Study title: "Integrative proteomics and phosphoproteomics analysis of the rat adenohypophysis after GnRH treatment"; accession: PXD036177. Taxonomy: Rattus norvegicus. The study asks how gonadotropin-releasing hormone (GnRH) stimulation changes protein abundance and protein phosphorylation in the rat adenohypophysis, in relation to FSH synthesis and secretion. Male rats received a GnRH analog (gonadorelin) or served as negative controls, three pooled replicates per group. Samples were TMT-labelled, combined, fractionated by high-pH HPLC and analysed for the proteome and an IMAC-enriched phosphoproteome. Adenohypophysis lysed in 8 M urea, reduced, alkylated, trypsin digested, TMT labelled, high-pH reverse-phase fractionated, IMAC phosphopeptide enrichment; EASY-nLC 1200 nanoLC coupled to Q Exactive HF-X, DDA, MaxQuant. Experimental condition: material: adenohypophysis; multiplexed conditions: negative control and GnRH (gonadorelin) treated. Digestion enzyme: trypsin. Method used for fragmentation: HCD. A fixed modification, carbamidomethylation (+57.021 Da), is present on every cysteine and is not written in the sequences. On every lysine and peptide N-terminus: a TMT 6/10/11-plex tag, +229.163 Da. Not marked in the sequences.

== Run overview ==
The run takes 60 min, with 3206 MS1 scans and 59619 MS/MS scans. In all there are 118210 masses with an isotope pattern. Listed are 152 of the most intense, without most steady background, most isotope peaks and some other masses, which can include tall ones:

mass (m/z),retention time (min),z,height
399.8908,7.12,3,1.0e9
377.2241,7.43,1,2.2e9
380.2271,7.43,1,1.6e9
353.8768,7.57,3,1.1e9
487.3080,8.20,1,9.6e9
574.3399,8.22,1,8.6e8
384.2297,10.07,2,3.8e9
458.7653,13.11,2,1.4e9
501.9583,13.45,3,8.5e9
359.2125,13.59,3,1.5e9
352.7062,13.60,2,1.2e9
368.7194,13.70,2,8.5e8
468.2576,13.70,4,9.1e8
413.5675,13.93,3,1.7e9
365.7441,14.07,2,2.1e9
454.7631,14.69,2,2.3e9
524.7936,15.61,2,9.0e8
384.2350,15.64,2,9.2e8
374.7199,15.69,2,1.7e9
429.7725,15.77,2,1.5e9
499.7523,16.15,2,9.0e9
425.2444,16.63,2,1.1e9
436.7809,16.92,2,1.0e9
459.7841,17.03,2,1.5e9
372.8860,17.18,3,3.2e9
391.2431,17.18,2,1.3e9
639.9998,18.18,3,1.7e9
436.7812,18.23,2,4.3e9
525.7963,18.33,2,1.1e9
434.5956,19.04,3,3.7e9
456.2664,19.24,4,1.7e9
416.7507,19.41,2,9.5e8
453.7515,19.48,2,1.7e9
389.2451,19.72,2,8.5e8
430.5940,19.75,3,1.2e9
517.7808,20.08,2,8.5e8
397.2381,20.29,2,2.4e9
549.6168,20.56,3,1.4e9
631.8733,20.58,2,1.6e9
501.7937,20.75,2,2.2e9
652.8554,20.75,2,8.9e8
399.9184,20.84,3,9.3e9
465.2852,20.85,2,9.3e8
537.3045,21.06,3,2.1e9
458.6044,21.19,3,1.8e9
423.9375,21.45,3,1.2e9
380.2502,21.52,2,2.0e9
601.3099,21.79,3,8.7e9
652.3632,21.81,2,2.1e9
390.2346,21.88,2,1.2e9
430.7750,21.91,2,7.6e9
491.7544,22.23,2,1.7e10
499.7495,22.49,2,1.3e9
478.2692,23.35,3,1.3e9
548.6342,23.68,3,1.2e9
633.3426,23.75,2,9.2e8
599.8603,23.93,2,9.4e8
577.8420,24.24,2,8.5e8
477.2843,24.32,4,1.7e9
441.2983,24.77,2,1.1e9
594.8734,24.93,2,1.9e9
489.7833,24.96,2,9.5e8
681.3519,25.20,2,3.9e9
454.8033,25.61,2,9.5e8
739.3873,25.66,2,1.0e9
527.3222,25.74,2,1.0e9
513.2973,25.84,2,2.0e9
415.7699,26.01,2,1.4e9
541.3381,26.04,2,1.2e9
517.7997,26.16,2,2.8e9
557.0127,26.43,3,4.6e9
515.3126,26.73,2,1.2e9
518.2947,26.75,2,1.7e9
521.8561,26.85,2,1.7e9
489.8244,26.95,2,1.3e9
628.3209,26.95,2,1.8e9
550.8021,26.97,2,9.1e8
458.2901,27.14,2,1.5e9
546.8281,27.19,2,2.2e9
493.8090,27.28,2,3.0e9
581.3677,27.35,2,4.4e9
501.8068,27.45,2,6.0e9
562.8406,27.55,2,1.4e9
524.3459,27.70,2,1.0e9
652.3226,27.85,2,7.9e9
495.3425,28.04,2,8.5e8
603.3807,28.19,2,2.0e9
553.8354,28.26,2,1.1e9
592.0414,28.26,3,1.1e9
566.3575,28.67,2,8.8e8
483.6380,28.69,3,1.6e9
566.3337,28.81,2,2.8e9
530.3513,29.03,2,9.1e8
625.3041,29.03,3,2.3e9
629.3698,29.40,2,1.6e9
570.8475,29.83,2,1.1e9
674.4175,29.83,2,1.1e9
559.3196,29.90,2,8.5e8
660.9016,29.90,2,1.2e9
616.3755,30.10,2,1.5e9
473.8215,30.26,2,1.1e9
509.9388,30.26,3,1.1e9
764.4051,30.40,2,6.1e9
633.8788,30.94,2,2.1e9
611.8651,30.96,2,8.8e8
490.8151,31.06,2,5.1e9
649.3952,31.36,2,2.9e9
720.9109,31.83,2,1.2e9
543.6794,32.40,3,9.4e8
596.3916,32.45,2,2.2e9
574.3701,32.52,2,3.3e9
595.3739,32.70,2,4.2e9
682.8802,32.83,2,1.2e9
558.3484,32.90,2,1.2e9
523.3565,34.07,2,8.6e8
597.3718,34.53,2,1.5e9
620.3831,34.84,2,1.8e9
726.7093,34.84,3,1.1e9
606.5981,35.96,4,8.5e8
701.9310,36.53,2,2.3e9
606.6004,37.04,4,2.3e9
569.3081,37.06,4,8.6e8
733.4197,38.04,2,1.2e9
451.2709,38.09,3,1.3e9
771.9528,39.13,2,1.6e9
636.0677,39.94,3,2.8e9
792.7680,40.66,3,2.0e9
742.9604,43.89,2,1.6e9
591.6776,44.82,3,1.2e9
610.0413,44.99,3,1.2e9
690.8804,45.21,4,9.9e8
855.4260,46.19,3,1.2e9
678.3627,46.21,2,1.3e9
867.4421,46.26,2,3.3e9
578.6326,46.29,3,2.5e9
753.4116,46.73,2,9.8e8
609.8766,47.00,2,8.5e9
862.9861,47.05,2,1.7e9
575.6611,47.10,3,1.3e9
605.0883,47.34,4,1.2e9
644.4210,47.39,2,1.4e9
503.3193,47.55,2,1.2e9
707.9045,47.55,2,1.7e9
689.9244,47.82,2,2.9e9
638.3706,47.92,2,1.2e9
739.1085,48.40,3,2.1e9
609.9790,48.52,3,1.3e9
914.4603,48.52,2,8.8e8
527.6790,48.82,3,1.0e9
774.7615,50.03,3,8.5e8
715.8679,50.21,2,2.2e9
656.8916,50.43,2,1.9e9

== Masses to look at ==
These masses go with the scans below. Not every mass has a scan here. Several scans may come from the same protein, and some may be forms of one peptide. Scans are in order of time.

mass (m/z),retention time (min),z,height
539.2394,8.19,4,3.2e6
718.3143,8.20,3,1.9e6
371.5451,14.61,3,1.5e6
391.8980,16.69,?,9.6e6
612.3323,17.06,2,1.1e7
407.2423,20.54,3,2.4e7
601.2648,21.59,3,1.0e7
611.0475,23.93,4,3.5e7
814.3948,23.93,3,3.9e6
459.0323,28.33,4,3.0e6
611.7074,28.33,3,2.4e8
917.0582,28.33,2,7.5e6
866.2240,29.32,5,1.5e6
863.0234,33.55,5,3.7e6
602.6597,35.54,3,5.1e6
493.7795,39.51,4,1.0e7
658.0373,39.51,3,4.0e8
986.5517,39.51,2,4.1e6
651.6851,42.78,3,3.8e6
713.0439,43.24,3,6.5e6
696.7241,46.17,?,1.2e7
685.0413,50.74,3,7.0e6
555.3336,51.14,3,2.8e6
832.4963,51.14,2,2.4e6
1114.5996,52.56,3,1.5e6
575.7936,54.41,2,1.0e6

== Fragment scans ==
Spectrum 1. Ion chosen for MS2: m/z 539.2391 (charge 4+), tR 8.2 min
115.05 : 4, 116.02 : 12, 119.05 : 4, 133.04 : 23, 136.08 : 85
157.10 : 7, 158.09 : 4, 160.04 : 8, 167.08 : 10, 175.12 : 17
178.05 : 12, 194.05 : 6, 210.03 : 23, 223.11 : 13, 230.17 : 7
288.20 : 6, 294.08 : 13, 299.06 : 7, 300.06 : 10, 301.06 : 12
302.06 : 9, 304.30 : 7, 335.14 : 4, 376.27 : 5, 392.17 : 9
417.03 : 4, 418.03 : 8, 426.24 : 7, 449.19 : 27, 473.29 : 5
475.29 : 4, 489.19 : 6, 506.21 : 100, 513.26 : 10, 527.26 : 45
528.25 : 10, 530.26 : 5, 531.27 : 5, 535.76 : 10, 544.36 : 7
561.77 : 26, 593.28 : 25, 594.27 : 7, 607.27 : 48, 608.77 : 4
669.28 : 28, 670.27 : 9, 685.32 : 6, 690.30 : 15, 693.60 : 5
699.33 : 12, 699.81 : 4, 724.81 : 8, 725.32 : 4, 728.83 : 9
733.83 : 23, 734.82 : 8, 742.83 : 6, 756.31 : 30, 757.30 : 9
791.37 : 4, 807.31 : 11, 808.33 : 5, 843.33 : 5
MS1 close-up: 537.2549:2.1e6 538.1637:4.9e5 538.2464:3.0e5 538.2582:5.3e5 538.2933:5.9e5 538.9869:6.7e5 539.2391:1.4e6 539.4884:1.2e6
Potential peptides: {"HGRPCSECPSSYGGGCR selected as M+1": "99%"}
Interpreted peaks:
m/z 115.05: GG internal
m/z 133.04: imm(C(cam))
m/z 136.08: imm(Y)
m/z 158.09: y1-NH3
m/z 175.12: y1
m/z 230.17: whole tag
m/z 335.14: y6^2
m/z 392.17: y3
m/z 449.19: y4
m/z 489.19: y5-NH3
m/z 506.21: y5
m/z 527.26: b7^2
m/z 607.27: b8^2
m/z 669.28: y6
m/z 690.30: b10-H2O^2
m/z 733.83: b11-H2O^2
m/z 742.83: b11^2
m/z 756.31: y7
m/z 843.33: y8

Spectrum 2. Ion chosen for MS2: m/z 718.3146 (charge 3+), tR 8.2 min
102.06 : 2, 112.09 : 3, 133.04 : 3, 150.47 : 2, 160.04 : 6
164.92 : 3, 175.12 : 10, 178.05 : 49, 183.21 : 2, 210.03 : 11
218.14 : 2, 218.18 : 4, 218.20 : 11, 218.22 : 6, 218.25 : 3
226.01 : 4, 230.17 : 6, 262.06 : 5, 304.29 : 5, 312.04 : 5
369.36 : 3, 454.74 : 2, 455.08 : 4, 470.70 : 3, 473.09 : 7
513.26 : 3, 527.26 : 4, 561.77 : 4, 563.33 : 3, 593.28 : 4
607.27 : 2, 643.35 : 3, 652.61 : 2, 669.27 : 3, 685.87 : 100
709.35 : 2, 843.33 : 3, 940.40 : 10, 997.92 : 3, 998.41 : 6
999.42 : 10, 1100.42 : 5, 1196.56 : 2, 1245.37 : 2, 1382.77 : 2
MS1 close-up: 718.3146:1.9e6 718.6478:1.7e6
Potential peptides: {"HGRPCSECPSSYGGGCR": "80%"}
Interpreted peaks:
m/z 102.06: imm(E)
m/z 112.09: imm(R-NH3)
m/z 133.04: imm(C(cam))
m/z 175.12: y1
m/z 230.17: whole tag
m/z 470.70: y9^2
m/z 527.26: b7^2
m/z 563.33: b3-NH3
m/z 607.27: b8^2
m/z 669.27: y6
m/z 843.33: y8
m/z 940.40: y9
m/z 1100.42: y10

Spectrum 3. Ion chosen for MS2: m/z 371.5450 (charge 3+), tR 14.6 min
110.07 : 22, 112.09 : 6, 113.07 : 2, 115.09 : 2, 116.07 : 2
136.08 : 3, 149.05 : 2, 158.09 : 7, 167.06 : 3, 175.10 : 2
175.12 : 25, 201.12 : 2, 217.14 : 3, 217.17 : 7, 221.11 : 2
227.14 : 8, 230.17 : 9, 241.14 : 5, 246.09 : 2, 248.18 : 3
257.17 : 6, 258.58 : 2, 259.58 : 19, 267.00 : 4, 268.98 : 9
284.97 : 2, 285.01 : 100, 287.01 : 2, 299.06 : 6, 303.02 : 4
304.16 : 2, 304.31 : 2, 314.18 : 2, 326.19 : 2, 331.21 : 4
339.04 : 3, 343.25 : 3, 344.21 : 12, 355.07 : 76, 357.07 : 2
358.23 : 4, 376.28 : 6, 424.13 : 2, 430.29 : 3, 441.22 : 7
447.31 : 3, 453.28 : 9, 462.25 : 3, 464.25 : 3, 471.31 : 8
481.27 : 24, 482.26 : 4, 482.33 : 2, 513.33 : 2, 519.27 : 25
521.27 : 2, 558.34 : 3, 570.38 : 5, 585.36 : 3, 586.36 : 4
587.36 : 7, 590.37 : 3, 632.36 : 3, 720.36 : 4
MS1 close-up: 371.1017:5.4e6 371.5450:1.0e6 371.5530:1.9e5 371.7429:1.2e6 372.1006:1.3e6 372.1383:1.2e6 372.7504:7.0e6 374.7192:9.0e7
Potential peptides: {"NHIGMGVR": "90%"}
Interpreted peaks:
m/z 110.07: imm(H)
m/z 112.09: imm(R-NH3)
m/z 158.09: y1-NH3
m/z 175.12: y1
m/z 230.17: whole tag
m/z 241.14: b2^2
m/z 246.09: GMG internal
m/z 314.18: y3-NH3
m/z 326.19: b4^2
m/z 331.21: y3
m/z 344.21: b1
m/z 453.28: a2
m/z 462.25: y4
m/z 464.25: b2-NH3
m/z 481.27: b2
m/z 519.27: y5
m/z 632.36: y6

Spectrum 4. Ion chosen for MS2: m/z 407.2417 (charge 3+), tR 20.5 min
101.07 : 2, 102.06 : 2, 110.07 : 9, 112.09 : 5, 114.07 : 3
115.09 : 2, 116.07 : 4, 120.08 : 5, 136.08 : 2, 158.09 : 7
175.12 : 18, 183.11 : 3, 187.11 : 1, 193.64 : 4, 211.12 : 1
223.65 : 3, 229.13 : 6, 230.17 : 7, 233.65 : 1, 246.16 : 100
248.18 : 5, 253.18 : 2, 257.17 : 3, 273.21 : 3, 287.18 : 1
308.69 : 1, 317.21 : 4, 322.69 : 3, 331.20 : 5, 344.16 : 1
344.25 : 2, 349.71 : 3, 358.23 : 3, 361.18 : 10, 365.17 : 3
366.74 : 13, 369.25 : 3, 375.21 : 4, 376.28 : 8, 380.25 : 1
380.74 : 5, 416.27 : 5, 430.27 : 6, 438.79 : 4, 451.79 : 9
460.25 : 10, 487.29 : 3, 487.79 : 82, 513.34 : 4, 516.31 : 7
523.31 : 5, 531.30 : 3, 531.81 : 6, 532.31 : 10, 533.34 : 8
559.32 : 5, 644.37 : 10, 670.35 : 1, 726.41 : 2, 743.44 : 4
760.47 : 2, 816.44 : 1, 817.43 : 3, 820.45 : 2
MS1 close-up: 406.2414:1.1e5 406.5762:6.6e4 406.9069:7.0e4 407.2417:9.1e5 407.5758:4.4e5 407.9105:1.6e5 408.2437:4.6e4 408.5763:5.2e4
Potential peptides: {"RFQVVDAR": "99%"}
Interpreted peaks:
m/z 101.07: imm(Q)
m/z 112.09: imm(R-NH3)
m/z 120.08: imm(F)
m/z 158.09: y1-NH3
m/z 175.12: y1
m/z 193.64: b1^2
m/z 229.13: y2-NH3
m/z 230.17: whole tag
m/z 246.16: y2
m/z 322.69: b3-NH3^2
m/z 331.20: b3^2
m/z 344.16: y3-NH3
m/z 361.18: y3
m/z 380.74: b4^2
m/z 430.27: b5^2
m/z 460.25: y4
m/z 487.79: b6^2
m/z 516.31: b2-NH3
m/z 533.34: b2
m/z 559.32: y5
m/z 644.37: b3-NH3
m/z 670.35: y6-NH3
m/z 743.44: b4-NH3
m/z 760.47: b4
m/z 816.44: y7-H2O

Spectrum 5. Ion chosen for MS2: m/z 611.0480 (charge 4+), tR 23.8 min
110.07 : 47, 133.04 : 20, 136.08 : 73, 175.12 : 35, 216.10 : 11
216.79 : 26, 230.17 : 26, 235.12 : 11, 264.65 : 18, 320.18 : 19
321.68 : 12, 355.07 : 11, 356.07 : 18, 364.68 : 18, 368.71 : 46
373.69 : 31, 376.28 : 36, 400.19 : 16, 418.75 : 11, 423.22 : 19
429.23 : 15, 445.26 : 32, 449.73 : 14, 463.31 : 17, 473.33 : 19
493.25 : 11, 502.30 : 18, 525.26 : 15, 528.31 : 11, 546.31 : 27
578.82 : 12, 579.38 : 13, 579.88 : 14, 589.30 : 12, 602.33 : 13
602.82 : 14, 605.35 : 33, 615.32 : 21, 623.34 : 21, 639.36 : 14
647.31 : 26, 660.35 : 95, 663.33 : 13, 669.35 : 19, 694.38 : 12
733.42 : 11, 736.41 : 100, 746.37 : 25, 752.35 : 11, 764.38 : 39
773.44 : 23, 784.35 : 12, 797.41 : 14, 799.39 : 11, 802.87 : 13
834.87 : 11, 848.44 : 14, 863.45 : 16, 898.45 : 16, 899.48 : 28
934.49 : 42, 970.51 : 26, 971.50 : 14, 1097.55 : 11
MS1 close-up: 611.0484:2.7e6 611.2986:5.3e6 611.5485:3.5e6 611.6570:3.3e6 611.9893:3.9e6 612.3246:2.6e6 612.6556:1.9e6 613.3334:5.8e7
Potential peptides: {"SQTNLTNCPFHDQPHLM[+15.9949]R": "99%"}
Interpreted peaks:
m/z 110.07: imm(H)
m/z 133.04: imm(C(cam))
m/z 175.12: y1
m/z 230.17: whole tag
m/z 445.26: b2
m/z 493.25: y8-CH4SO^2
m/z 525.26: y8^2
m/z 528.31: b3-H2O
m/z 546.31: b3
m/z 605.35: y5-CH4SO
m/z 615.32: y10-CH4SO^2
m/z 647.31: y10^2
m/z 660.35: b4
m/z 669.35: y5
m/z 733.42: y6-CH4SO
m/z 752.35: y12-CH4SO^2
m/z 773.44: b5
m/z 784.35: y12^2
m/z 797.41: y6
m/z 802.87: y13-CH4SO^2
m/z 834.87: y13^2
m/z 848.44: y7-CH4SO
m/z 970.51: b7-H2O
m/z 971.50: b7-NH3

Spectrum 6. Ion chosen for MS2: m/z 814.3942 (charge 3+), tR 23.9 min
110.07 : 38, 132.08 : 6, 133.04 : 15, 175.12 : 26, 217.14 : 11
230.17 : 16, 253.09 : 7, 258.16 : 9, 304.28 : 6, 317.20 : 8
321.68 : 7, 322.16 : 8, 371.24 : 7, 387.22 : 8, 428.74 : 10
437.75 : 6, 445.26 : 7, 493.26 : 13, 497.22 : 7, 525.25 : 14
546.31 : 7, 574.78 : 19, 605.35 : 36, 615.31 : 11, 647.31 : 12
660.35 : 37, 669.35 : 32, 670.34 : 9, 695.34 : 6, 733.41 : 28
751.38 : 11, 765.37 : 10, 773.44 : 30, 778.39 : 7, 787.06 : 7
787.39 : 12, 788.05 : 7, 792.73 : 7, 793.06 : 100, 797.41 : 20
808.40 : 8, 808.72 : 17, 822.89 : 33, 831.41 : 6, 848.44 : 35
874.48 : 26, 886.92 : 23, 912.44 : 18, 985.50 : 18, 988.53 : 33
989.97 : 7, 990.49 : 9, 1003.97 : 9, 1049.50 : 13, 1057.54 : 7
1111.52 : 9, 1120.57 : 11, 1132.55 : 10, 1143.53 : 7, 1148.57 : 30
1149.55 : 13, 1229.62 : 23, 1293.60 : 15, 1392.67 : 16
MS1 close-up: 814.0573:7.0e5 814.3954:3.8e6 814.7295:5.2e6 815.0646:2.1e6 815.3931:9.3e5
Same neutral mass as scan 5, in a different charge state and at about the same time. Recurring here: scan 5's b3, b4, b5, y1, y5, y6, y8^2 and y10^2.
Potential peptides: {"SQTNLTNCPFHDQPHLM[+15.9949]R": "99%"}
Interpreted peaks:
m/z 110.07: imm(H)
m/z 133.04: imm(C(cam))
m/z 175.12: y1
m/z 230.17: whole tag
m/z 253.09: HD internal
m/z 258.16: y2-CH4SO
m/z 317.20: b1
m/z 322.16: y2
m/z 371.24: y3-CH4SO
m/z 445.26: b2
m/z 493.26: y8-CH4SO^2
m/z 497.22: PFHD internal
m/z 525.25: y8^2
m/z 546.31: b3
m/z 605.35: y5-CH4SO
m/z 615.31: y10-CH4SO^2
m/z 647.31: y10^2
m/z 660.35: b4
m/z 669.35: y5
m/z 733.41: y6-CH4SO
m/z 765.37: b11^2
m/z 773.44: b5
m/z 793.06: precursor-CH4SO^3
m/z 797.41: y6
m/z 808.40: precursor-H2O^3
m/z 808.72: precursor-NH3^3
m/z 822.89: b12^2
m/z 848.44: y7-CH4SO
m/z 874.48: b6
m/z 886.92: b13^2
m/z 912.44: y7
m/z 985.50: y8-CH4SO
m/z 988.53: b7
m/z 1003.97: b15^2
m/z 1049.50: y8
m/z 1120.57: a8
m/z 1148.57: b8
m/z 1229.62: y10-CH4SO
m/z 1392.67: b10

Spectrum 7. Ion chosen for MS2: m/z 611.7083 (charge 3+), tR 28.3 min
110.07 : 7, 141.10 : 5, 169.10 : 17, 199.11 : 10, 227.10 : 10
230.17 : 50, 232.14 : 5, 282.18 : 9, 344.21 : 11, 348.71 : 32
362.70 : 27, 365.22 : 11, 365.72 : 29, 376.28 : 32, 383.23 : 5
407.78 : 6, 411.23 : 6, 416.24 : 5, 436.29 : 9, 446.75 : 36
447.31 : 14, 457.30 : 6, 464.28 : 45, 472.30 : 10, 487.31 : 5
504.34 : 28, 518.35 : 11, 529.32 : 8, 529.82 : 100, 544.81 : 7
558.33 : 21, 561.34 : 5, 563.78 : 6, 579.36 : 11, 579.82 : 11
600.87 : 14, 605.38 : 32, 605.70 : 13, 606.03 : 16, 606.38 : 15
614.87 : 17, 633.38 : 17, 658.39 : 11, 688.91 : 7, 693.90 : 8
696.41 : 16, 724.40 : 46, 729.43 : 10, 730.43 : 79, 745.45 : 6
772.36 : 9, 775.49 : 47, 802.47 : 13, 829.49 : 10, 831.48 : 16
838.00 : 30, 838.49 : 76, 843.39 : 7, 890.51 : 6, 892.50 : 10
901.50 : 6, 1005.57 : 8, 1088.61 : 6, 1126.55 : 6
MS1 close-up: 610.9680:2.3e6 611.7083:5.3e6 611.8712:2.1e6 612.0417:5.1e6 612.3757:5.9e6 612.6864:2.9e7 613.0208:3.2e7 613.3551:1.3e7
Potential peptides: {"NLKEDGISAAK": "99%"}
Interpreted peaks:
m/z 230.17: whole tag
m/z 344.21: b1
m/z 376.28: y1
m/z 407.78: b3^2
m/z 447.31: y2
m/z 457.30: b2
m/z 472.30: b4^2
m/z 518.35: y3
m/z 529.82: b5^2
m/z 558.33: b6^2
m/z 605.38: y4
m/z 605.70: precursor-H2O^3
m/z 606.03: precursor-NH3^3
m/z 614.87: b7^2
m/z 658.39: b8^2
m/z 688.91: y9^2
m/z 693.90: b9^2
m/z 729.43: b10^2
m/z 745.45: y10^2
m/z 775.49: y6
m/z 890.51: y7
Probable second peptide in the scan: PHPYPALTPEQK/3 at m/z 612.69, with b2 464.28, y2 504.34, b3 561.34, y3 633.38, b4 724.40, y4 730.43, y5 831.48, b7 1005.57

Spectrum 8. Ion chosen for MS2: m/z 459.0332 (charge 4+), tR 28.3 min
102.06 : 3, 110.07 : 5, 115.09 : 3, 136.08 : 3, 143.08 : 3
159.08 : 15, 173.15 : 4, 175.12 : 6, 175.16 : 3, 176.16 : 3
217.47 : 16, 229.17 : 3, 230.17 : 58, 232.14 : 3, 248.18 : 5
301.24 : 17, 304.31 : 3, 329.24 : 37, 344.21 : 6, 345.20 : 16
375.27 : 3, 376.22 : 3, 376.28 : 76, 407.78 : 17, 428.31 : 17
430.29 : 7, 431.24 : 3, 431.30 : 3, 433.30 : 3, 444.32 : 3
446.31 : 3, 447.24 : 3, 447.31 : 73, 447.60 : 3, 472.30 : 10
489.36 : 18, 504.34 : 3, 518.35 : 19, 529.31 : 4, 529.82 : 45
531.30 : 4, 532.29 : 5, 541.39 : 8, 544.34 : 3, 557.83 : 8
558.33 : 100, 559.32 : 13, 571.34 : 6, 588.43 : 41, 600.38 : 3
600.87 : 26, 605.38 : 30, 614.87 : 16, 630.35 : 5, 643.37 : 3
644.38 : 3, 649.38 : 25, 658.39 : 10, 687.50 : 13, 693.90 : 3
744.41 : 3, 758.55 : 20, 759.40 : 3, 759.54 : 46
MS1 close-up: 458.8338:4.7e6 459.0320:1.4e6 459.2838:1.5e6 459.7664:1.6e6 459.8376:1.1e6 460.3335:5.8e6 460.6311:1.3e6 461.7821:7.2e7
Same neutral mass as scan 7, in a different charge state and at about the same time. Shared peaks include scan 7's b6^2, b7^2, b8^2, b9^2, y1, y2, y3 and y4.
Potential peptides: {"NLKEDGISAAK": "99%"}
Interpreted peaks:
m/z 102.06: imm(E)
m/z 115.09: AA-CO internal
m/z 143.08: AA internal
m/z 159.08: SA internal
m/z 230.17: whole tag
m/z 344.21: b1
m/z 376.28: y1
m/z 407.78: b3^2
m/z 430.29: y2-NH3
m/z 447.31: y2
m/z 472.30: b4^2
m/z 518.35: y3
m/z 529.82: b5^2
m/z 558.33: b6^2
m/z 605.38: y4
m/z 614.87: b7^2
m/z 649.38: b8-H2O^2
m/z 658.39: b8^2
m/z 693.90: b9^2

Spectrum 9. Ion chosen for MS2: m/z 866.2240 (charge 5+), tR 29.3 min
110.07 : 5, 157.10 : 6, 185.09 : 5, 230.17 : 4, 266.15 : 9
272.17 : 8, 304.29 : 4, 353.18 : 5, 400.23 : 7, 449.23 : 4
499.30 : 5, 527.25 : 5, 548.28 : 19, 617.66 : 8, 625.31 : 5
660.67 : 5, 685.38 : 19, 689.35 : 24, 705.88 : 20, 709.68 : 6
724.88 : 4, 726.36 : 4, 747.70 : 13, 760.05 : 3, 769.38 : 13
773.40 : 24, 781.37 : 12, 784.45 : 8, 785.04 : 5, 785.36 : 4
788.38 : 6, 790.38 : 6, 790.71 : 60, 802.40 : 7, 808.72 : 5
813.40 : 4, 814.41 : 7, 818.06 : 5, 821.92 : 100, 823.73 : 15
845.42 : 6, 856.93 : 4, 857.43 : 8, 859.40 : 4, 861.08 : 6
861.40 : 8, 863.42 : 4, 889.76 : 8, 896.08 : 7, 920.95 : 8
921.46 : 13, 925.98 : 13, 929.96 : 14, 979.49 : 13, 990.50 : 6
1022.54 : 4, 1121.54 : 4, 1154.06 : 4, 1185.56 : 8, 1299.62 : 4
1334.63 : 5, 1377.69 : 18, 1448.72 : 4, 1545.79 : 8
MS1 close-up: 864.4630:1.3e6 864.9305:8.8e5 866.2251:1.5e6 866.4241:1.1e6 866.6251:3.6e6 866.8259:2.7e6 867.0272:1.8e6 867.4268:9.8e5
Potential peptides: {"EEHYHQKPEVDEM[+15.9949]NEVESPPAPEETHVWVQPR": "99%"}
Interpreted peaks:
m/z 110.07: imm(H)
m/z 157.10: SP-CO internal
m/z 185.09: SP internal
m/z 230.17: whole tag
m/z 266.15: PPA internal
m/z 272.17: y2
m/z 353.18: SPPA internal
m/z 400.23: y3
m/z 499.30: y4
m/z 527.25: b6^2
m/z 548.28: y14^3
m/z 617.66: b11^3
m/z 625.31: b3
m/z 660.67: b12^3
m/z 685.38: y5
m/z 689.35: y11^2
m/z 705.88: b7^2
m/z 709.68: b13^3
m/z 724.88: y12^2
m/z 747.70: b14^3
m/z 773.40: y13^2
m/z 784.45: y6
m/z 788.38: b4
m/z 790.71: b15^3
m/z 813.40: y14-NH3^2
m/z 821.92: y14^2
m/z 823.73: b16^3
m/z 920.95: y16-H2O^2
m/z 921.46: y16-H2O^2 13C
m/z 925.98: b11^2
m/z 929.96: y16^2
m/z 979.49: y17^2
m/z 990.50: b12^2
m/z 1185.56: b15^2
m/z 1299.62: b17^2
m/z 1334.63: b18-NH3^2
m/z 1377.69: y11
m/z 1448.72: y12
m/z 1545.79: y13

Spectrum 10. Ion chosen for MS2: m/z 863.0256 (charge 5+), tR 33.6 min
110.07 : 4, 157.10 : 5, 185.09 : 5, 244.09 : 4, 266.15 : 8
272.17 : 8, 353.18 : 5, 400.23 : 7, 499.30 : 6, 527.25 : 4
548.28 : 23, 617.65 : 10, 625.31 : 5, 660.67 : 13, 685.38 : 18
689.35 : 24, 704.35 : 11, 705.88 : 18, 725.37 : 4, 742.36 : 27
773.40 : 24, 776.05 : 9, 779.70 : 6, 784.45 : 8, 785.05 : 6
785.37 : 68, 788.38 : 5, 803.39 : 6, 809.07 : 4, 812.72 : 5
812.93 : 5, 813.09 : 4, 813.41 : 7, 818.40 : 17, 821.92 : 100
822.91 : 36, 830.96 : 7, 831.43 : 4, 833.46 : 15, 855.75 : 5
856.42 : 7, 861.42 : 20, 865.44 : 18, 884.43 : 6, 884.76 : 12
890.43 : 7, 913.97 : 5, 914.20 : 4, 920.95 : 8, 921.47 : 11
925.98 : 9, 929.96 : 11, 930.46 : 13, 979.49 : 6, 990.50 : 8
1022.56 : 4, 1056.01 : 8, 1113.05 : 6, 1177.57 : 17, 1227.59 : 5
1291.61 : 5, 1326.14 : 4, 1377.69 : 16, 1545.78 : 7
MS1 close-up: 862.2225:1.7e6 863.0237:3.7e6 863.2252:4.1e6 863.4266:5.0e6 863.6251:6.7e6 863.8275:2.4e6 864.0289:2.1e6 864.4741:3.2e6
Against scan 9, the neutral mass is about 15.99 Da lighter. Recurring here: that scan's y11, y11^2, y13, y13^2, y14^2, y14^3, y16^2 and y17^2. Moved by the same mass, divided by the ion's charge: that scan's b13^3 to 704.35, b14^3 to 742.36, b15^2 to 1177.57, b15^3 to 785.37, b16^3 to 818.40.
Potential peptides: {"EEHYHQKPEVDEMNEVESPPAPEETHVWVQPR": "99%"}
Interpreted peaks:
m/z 110.07: imm(H)
m/z 157.10: SP-CO internal
m/z 185.09: SP internal
m/z 244.09: NE internal
m/z 266.15: PPA internal
m/z 272.17: y2
m/z 353.18: SPPA internal
m/z 400.23: y3
m/z 499.30: y4
m/z 527.25: b6^2
m/z 548.28: y14^3
m/z 617.65: b11^3
m/z 625.31: b3
m/z 660.67: b12^3
m/z 685.38: y5
m/z 689.35: y11^2
m/z 704.35: b13^3
m/z 705.88: b7^2
m/z 742.36: b14^3
m/z 773.40: y13^2
m/z 784.45: y6
m/z 785.37: b15^3
m/z 788.38: b4
m/z 813.41: y14-NH3^2
m/z 818.40: b16^3
m/z 821.92: y14^2
m/z 861.42: b17^3
m/z 865.44: y15^2
m/z 890.43: b18^3
m/z 920.95: y16-H2O^2
m/z 925.98: b11^2
m/z 929.96: y16^2
m/z 930.46: y16^2 13C
m/z 979.49: y17^2
m/z 990.50: b12^2
m/z 1022.56: y8
m/z 1056.01: b13^2
m/z 1113.05: b14^2
m/z 1177.57: b15^2
m/z 1291.61: b17^2
m/z 1326.14: b18-H2O^2
m/z 1377.69: y11
m/z 1545.78: y13

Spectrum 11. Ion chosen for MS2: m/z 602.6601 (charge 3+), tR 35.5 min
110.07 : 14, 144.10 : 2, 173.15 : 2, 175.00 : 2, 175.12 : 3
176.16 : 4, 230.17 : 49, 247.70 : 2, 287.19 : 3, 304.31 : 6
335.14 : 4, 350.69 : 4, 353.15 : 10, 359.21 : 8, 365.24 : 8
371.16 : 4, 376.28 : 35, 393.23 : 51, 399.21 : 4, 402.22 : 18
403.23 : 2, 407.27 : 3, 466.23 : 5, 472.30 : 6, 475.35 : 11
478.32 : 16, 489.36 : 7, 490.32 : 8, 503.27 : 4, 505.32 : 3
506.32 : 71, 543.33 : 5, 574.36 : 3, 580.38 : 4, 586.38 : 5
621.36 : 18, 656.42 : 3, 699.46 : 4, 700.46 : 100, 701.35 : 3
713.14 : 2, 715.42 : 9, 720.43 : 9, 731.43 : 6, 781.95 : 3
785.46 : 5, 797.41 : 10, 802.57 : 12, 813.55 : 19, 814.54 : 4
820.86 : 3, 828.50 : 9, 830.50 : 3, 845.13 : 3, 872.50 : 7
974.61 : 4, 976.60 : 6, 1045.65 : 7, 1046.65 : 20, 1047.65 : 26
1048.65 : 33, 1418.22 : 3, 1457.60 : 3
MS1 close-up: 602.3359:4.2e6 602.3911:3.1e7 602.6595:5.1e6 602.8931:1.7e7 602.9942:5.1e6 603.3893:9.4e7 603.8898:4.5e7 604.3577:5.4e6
Potential peptides: {"LEALESHPPGELER": "90%"}
Interpreted peaks:
m/z 110.07: imm(H)
m/z 175.12: y1
m/z 230.17: whole tag
m/z 350.69: y6^2
m/z 399.21: y7^2
m/z 472.30: b2
m/z 543.33: b3
m/z 656.42: b4
m/z 785.46: b5
m/z 797.41: y7
m/z 872.50: b6

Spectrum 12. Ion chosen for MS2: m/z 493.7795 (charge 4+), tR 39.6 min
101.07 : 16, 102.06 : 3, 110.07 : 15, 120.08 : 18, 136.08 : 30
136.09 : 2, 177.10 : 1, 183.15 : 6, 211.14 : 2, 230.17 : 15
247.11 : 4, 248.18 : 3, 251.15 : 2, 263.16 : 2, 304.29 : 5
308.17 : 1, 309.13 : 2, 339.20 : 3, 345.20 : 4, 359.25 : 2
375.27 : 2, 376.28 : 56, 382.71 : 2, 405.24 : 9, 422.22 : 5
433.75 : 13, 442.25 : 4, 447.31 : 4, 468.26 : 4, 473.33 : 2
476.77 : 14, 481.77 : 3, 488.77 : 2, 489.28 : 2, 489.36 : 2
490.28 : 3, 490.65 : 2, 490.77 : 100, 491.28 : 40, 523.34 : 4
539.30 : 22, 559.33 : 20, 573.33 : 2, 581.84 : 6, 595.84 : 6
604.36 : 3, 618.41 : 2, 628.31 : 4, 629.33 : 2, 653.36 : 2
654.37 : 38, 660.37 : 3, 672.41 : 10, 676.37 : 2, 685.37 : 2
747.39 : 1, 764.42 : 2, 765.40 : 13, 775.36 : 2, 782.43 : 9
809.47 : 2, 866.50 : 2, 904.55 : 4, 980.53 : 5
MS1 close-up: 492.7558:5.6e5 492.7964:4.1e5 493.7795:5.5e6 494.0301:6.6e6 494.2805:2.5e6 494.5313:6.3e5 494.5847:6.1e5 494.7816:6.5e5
Potential peptides: {"LTDIHGNPLQYDK": "99%"}
Interpreted peaks:
m/z 101.07: imm(Q)
m/z 110.07: imm(H)
m/z 136.08: imm(Y)
m/z 183.15: PL-CO internal
m/z 211.14: PL internal
m/z 230.17: whole tag
m/z 251.15: IH internal
m/z 308.17: IHG internal
m/z 309.13: HGN internal
m/z 339.20: PLQ internal
m/z 359.25: y1-NH3
m/z 376.28: y1
m/z 382.71: y4-H2O^2
m/z 405.24: b5^2
m/z 422.22: IHGN internal
m/z 433.75: b6^2
m/z 481.77: b7-H2O^2
m/z 490.77: b7^2
m/z 539.30: b8^2
m/z 559.33: b3
m/z 595.84: b9^2
m/z 654.37: y3
m/z 672.41: b4
m/z 764.42: y4-H2O
m/z 765.40: y4-NH3
m/z 782.43: y4
m/z 809.47: b5
m/z 866.50: b6
m/z 980.53: b7

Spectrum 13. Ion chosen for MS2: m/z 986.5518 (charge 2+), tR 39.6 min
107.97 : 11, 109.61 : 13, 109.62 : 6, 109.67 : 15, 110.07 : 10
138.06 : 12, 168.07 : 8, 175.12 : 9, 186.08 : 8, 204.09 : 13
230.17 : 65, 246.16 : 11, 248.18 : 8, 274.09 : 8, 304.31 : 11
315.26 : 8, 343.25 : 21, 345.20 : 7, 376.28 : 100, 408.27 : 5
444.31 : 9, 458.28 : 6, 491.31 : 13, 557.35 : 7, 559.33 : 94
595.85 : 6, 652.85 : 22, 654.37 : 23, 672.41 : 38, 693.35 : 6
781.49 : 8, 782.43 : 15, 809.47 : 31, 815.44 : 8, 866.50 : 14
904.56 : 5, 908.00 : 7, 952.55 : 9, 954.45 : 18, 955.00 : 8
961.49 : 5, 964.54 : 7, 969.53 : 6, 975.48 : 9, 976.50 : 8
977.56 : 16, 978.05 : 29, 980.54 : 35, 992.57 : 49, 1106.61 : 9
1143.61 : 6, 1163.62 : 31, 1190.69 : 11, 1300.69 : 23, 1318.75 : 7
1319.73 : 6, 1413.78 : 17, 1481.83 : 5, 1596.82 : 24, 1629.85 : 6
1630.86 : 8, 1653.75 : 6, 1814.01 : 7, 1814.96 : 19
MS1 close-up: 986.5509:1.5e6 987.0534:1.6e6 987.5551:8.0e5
Same neutral mass as scan 12, at another charge and at about the same time. Recurring here: that scan's b4, b5, b6, b7, b9^2, y1, y3 and y4.
Potential peptides: {"LTDIHGNPLQYDK": "99%"}
Interpreted peaks:
m/z 110.07: imm(H)
m/z 230.17: whole tag
m/z 315.26: a1
m/z 343.25: b1
m/z 376.28: y1
m/z 444.31: b2
m/z 491.31: y2
m/z 559.33: b3
m/z 595.85: b9^2
m/z 654.37: y3
m/z 672.41: b4
m/z 782.43: y4
m/z 809.47: b5
m/z 815.44: y12^2
m/z 866.50: b6
m/z 952.55: a7
m/z 977.56: precursor-H2O^2
m/z 978.05: precursor-NH3^2
m/z 980.54: b7
m/z 992.57: y6
m/z 1106.61: y7
m/z 1163.62: y8
m/z 1190.69: b9
m/z 1300.69: y9
m/z 1318.75: b10
m/z 1413.78: y10
m/z 1481.83: b11
m/z 1596.82: b12
m/z 1629.85: y12
m/z 1630.86: y12 13C

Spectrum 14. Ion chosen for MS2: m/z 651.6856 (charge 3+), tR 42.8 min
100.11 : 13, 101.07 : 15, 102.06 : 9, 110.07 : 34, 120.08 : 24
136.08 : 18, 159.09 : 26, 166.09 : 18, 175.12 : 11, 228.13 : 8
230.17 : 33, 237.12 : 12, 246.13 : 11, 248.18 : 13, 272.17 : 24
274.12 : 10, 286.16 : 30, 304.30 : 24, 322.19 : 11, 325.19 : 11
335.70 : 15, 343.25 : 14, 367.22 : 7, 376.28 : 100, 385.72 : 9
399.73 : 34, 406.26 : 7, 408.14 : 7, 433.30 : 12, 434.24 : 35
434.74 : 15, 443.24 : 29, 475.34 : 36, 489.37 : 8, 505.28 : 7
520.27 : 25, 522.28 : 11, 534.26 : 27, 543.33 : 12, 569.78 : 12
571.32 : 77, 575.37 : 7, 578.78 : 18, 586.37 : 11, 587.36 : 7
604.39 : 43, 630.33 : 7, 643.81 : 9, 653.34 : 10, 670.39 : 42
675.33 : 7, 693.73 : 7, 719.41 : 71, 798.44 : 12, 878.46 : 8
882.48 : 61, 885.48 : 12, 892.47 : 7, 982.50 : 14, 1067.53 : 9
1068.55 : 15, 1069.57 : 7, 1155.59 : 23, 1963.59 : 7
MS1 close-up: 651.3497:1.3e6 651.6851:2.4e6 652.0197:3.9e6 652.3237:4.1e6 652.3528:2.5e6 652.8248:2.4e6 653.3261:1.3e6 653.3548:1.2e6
Potential peptides: {"GFHVQSWYDEVK": "90%"}
Interpreted peaks:
m/z 101.07: imm(Q)
m/z 102.06: imm(E)
m/z 110.07: imm(H)
m/z 120.08: imm(F)
m/z 136.08: imm(Y)
m/z 159.09: imm(W)
m/z 228.13: VQ internal
m/z 230.17: whole tag
m/z 246.13: SW-CO internal
m/z 274.12: SW internal
m/z 286.16: b3^2
m/z 335.70: b4^2
m/z 376.28: y1
m/z 399.73: b5^2
m/z 406.26: a2
m/z 434.24: b6-H2O^2
m/z 443.24: b6^2
m/z 475.34: y2
m/z 543.33: a3
m/z 569.78: y7-NH3^2
m/z 571.32: b3
m/z 586.37: y3-H2O
m/z 587.36: y3-NH3
m/z 604.39: y3
m/z 670.39: b4
m/z 675.33: b9^2
m/z 719.41: y4
m/z 798.44: b5
m/z 882.48: y5
m/z 885.48: b6
m/z 1068.55: y6
m/z 1155.59: y7

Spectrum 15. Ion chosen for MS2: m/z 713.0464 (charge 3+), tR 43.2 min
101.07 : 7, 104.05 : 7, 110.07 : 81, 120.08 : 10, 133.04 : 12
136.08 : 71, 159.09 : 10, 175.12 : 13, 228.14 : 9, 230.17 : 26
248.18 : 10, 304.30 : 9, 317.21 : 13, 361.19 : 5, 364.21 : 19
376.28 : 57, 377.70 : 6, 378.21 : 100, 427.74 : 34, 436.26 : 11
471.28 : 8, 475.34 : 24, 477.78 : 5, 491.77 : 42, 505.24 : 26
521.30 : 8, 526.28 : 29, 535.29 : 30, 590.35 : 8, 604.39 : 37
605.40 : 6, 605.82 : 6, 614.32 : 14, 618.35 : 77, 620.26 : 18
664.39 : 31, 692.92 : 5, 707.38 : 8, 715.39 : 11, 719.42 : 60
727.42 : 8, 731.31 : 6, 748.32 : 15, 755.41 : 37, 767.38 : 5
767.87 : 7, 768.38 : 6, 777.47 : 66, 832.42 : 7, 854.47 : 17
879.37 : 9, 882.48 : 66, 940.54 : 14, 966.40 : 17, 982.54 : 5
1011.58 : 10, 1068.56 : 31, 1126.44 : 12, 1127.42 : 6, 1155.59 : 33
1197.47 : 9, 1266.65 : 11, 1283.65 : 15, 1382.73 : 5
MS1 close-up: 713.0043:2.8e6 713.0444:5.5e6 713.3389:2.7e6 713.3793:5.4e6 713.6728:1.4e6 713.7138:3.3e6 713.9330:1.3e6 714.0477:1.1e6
Against scan 14, the neutral mass is about 184.08 Da heavier. Recurring here: that scan's y1, y2, y3, y4, y5, y6 and y7. Moved by the same mass, divided by the ion's charge: scan 14's b3 to 755.41 (b5 here), b3^2 to 378.21 (b5^2 here), b4 to 854.47 (b6 here), b4^2 to 427.74 (b6^2 here), b5 to 982.54 (b7 here).
Potential peptides: {"SPGFHVQSWYDEVK": "99%"}
Interpreted peaks:
m/z 101.07: imm(Q)
m/z 110.07: imm(H)
m/z 120.08: imm(F)
m/z 136.08: imm(Y)
m/z 159.09: imm(W)
m/z 228.14: VQ internal
m/z 230.17: whole tag
m/z 317.21: b1
m/z 376.28: y1
m/z 378.21: b5^2
m/z 427.74: b6^2
m/z 471.28: b3
m/z 475.34: y2
m/z 491.77: b7^2
m/z 526.28: b8-H2O^2
m/z 535.29: b8^2
m/z 590.35: a4
m/z 604.39: y3
m/z 618.35: b4
m/z 719.42: y4
m/z 727.42: a5
m/z 755.41: b5
m/z 767.38: b11^2
m/z 854.47: b6
m/z 882.48: y5
m/z 982.54: b7
m/z 1068.56: y6
m/z 1155.59: y7
m/z 1283.65: y8
m/z 1382.73: y9

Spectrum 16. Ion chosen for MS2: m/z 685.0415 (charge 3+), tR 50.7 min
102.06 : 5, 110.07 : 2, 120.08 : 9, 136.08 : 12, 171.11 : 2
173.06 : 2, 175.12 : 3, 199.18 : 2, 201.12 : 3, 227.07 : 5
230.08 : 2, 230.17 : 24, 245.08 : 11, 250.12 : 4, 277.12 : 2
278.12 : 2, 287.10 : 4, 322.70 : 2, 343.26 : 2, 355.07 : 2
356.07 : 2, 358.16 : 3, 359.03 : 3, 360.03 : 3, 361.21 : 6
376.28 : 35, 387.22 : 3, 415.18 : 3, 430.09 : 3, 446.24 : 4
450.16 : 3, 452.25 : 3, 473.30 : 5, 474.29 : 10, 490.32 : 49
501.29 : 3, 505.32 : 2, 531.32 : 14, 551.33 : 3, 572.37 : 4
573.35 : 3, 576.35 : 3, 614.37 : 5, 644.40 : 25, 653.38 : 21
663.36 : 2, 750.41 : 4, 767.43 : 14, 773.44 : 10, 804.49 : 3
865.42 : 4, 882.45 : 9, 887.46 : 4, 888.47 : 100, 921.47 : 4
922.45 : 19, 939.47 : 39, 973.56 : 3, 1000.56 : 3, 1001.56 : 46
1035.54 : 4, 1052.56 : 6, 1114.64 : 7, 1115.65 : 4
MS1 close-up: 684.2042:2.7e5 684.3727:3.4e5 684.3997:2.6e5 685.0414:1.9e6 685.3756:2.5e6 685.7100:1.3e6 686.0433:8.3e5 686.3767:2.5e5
Potential peptides: {"MIGLEDLIGDNYNK": "99%"}
Interpreted peaks:
m/z 102.06: imm(E)
m/z 136.08: imm(Y)
m/z 171.11: IG internal
m/z 173.06: GD internal
m/z 227.07: ED-H2O internal
m/z 230.08: DN internal
m/z 230.17: whole tag
m/z 245.08: ED internal
m/z 250.12: NY-CO internal
m/z 278.12: NY internal
m/z 287.10: GDN internal
m/z 358.16: LED internal
m/z 361.21: b1
m/z 376.28: y1
m/z 415.18: GLED internal
m/z 450.16: GDNY internal
m/z 474.29: b2
m/z 490.32: y2
m/z 531.32: b3
m/z 644.40: b4
m/z 653.38: y3
m/z 767.43: y4
m/z 773.44: b5
m/z 865.42: y5-NH3
m/z 882.45: y5
m/z 888.47: b6
m/z 921.47: y6-H2O
m/z 922.45: y6-NH3
m/z 939.47: y6
m/z 973.56: a7
m/z 1001.56: b7
m/z 1035.54: y7-NH3
m/z 1052.56: y7
m/z 1114.64: b8

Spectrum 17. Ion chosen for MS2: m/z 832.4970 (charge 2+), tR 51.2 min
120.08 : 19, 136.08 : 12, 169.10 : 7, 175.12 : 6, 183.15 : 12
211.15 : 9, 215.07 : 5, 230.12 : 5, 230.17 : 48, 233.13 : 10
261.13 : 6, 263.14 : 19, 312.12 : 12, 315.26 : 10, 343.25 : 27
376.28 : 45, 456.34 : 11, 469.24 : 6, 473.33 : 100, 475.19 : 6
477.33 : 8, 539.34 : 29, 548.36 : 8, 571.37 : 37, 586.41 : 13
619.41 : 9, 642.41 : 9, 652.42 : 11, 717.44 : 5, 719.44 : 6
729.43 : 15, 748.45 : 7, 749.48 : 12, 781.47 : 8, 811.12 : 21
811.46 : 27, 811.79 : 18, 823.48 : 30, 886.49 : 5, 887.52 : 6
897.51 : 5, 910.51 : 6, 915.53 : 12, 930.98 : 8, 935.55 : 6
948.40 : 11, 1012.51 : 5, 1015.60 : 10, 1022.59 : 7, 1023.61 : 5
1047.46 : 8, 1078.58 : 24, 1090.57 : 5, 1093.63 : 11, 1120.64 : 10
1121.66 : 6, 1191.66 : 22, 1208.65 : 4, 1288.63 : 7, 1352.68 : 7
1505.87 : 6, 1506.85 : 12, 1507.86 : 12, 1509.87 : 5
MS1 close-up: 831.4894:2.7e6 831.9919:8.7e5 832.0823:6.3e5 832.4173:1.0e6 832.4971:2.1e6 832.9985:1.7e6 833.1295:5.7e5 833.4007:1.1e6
Potential peptides: {"LLDASWYLPK": "99%"}
Interpreted peaks:
m/z 136.08: imm(Y)
m/z 183.15: LP-CO internal
m/z 211.15: LP internal
m/z 230.17: whole tag
m/z 315.26: a1
m/z 343.25: b1
m/z 376.28: y1
m/z 456.34: b2
m/z 473.33: y2
m/z 571.37: b3
m/z 586.41: y3
m/z 642.41: b4
m/z 729.43: b5
m/z 749.48: y4
m/z 887.52: a6
m/z 897.51: b6-H2O
m/z 915.53: b6
m/z 935.55: y5
m/z 1022.59: y6
m/z 1078.58: b7
m/z 1093.63: y7
m/z 1191.66: b8
m/z 1208.65: y8

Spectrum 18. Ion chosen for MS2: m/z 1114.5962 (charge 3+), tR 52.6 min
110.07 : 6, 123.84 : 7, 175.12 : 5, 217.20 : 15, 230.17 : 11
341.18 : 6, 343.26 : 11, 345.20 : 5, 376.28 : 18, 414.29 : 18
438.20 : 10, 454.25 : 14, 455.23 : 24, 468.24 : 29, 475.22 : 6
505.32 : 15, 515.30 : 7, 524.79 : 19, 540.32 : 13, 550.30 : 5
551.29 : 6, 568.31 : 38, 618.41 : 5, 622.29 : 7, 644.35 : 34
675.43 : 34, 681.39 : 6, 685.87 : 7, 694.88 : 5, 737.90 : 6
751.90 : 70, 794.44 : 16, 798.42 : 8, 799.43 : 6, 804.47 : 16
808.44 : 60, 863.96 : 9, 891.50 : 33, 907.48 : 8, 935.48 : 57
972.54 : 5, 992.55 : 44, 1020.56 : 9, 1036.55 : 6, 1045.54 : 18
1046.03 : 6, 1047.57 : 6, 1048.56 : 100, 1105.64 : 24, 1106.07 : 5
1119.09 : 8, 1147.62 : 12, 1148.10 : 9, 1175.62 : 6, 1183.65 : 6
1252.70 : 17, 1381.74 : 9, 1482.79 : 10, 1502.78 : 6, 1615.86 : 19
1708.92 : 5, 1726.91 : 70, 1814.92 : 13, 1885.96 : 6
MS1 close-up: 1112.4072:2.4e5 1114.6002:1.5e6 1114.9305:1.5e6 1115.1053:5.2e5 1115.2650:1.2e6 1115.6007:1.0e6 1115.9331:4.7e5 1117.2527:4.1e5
Potential peptides: {"DGIEPGHIPGSVNIPFTEFLTSEGLEK": "99%"}
Interpreted peaks:
m/z 110.07: imm(H)
m/z 230.17: whole tag
m/z 341.18: PGSV internal
m/z 345.20: b1
m/z 376.28: y1
m/z 455.23: PGSVN internal
m/z 468.24: b7^2
m/z 475.22: PFTE internal
m/z 505.32: y2
m/z 515.30: b3
m/z 524.79: b8^2
m/z 568.31: PGSVNI internal
m/z 618.41: y3
m/z 622.29: PFTEF internal
m/z 644.35: b4
m/z 675.43: y4
m/z 685.87: b12-H2O^2
m/z 694.88: b12^2
m/z 751.90: b13^2
m/z 798.42: b6
m/z 799.43: b14-H2O^2
m/z 804.47: y5
m/z 808.44: b14^2
m/z 863.96: y13^2
m/z 891.50: y6
m/z 907.48: a7
m/z 935.48: b7
m/z 992.55: y7
m/z 1020.56: a8
m/z 1036.55: b18-H2O^2
m/z 1045.54: b18^2
m/z 1048.56: b8
m/z 1147.62: y19^2
m/z 1175.62: b20^2
m/z 1252.70: y9
m/z 1381.74: y10
m/z 1482.79: y11
m/z 1502.78: b13
m/z 1615.86: b14
m/z 1726.91: y13

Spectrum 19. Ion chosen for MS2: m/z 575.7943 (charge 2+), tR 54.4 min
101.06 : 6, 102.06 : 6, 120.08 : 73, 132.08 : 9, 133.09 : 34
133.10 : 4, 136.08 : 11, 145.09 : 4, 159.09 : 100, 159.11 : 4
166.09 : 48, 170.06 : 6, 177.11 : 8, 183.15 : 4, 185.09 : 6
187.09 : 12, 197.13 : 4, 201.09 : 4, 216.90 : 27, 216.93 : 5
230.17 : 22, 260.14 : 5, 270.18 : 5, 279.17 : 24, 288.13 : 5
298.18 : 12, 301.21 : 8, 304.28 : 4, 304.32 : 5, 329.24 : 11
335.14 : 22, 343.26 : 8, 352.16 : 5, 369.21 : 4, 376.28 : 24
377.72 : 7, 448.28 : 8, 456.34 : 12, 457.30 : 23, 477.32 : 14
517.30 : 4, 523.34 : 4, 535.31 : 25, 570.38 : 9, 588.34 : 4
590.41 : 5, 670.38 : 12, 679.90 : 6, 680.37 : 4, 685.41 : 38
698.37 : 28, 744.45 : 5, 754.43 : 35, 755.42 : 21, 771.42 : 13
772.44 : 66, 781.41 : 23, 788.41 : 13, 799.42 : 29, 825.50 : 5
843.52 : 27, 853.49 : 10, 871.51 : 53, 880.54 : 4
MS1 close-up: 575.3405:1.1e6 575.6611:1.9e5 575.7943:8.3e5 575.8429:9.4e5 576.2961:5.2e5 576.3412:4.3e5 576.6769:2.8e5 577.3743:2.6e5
Potential peptides: {"AFSYTWF": "99%"}
Interpreted peaks:
m/z 120.08: imm(F)
m/z 136.08: imm(Y)
m/z 159.09: imm(W)
m/z 166.09: y1
m/z 230.17: whole tag
m/z 301.21: b1
m/z 352.16: y2
m/z 448.28: b2
m/z 517.30: b3-H2O
m/z 535.31: b3
m/z 680.37: b4-H2O
m/z 698.37: b4
m/z 771.42: a5
m/z 781.41: b5-H2O
m/z 799.42: b5

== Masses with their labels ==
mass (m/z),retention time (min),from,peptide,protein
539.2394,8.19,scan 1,HGRPCSECPSSYGGGCR selected as M+1,Crispld2
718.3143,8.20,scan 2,HGRPCSECPSSYGGGCR (uncertain),"Crispld2, if the peptide is right"
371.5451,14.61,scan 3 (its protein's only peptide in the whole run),NHIGMGVR,Yju2b (rests on one peptide)
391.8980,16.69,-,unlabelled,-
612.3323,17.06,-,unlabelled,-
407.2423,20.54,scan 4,RFQVVDAR,Mpst
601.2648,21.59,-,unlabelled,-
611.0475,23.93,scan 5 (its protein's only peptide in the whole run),SQTNLTNCPFHDQPHLM[+15.9949]R,Cst3 (rests on one peptide)
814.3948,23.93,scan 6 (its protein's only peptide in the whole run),SQTNLTNCPFHDQPHLM[+15.9949]R,Cst3 (rests on one peptide)
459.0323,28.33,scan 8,NLKEDGISAAK,Gnao1
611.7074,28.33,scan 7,NLKEDGISAAK,Gnao1
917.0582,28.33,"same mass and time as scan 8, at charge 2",NLKEDGISAAK,Gnao1
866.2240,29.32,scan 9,EEHYHQKPEVDEM[+15.9949]NEVESPPAPEETHVWVQPR,Crispld2
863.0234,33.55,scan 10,EEHYHQKPEVDEMNEVESPPAPEETHVWVQPR,Crispld2
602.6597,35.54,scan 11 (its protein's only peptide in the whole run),LEALESHPPGELER,Ralgdsl2 (rests on one peptide)
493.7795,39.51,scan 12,LTDIHGNPLQYDK,Bpnt1
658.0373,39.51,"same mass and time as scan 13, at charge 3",LTDIHGNPLQYDK,Bpnt1
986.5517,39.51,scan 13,LTDIHGNPLQYDK,Bpnt1
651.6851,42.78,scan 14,GFHVQSWYDEVK,Crispld2
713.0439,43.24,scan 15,SPGFHVQSWYDEVK,Crispld2
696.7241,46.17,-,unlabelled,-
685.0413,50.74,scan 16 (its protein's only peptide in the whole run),MIGLEDLIGDNYNK,Fggy (rests on one peptide)
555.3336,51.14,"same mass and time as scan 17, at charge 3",LLDASWYLPK,Mpst
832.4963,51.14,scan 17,LLDASWYLPK,Mpst
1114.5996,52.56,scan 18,DGIEPGHIPGSVNIPFTEFLTSEGLEK,Mpst
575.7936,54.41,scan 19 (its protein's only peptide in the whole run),AFSYTWF,Nfix (rests on one peptide)

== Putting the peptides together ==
- Scans 1, 9, 10, 14 and 15: 4 peptides of Cysteine-rich secretory protein LCCL domain containing 2 (Crispld2, A0A0G2JUW3). These scans cover residues 200-213, 291-307 and 314-345 of its 574 residues. Scan 2 may belong here too.
- Scans 4, 17 and 18: 3 peptides of 3-mercaptopyruvate sulfurtransferase (Mpst, P97532). These scans cover residues 31-40, 177-184 and 198-224 of its 297 residues.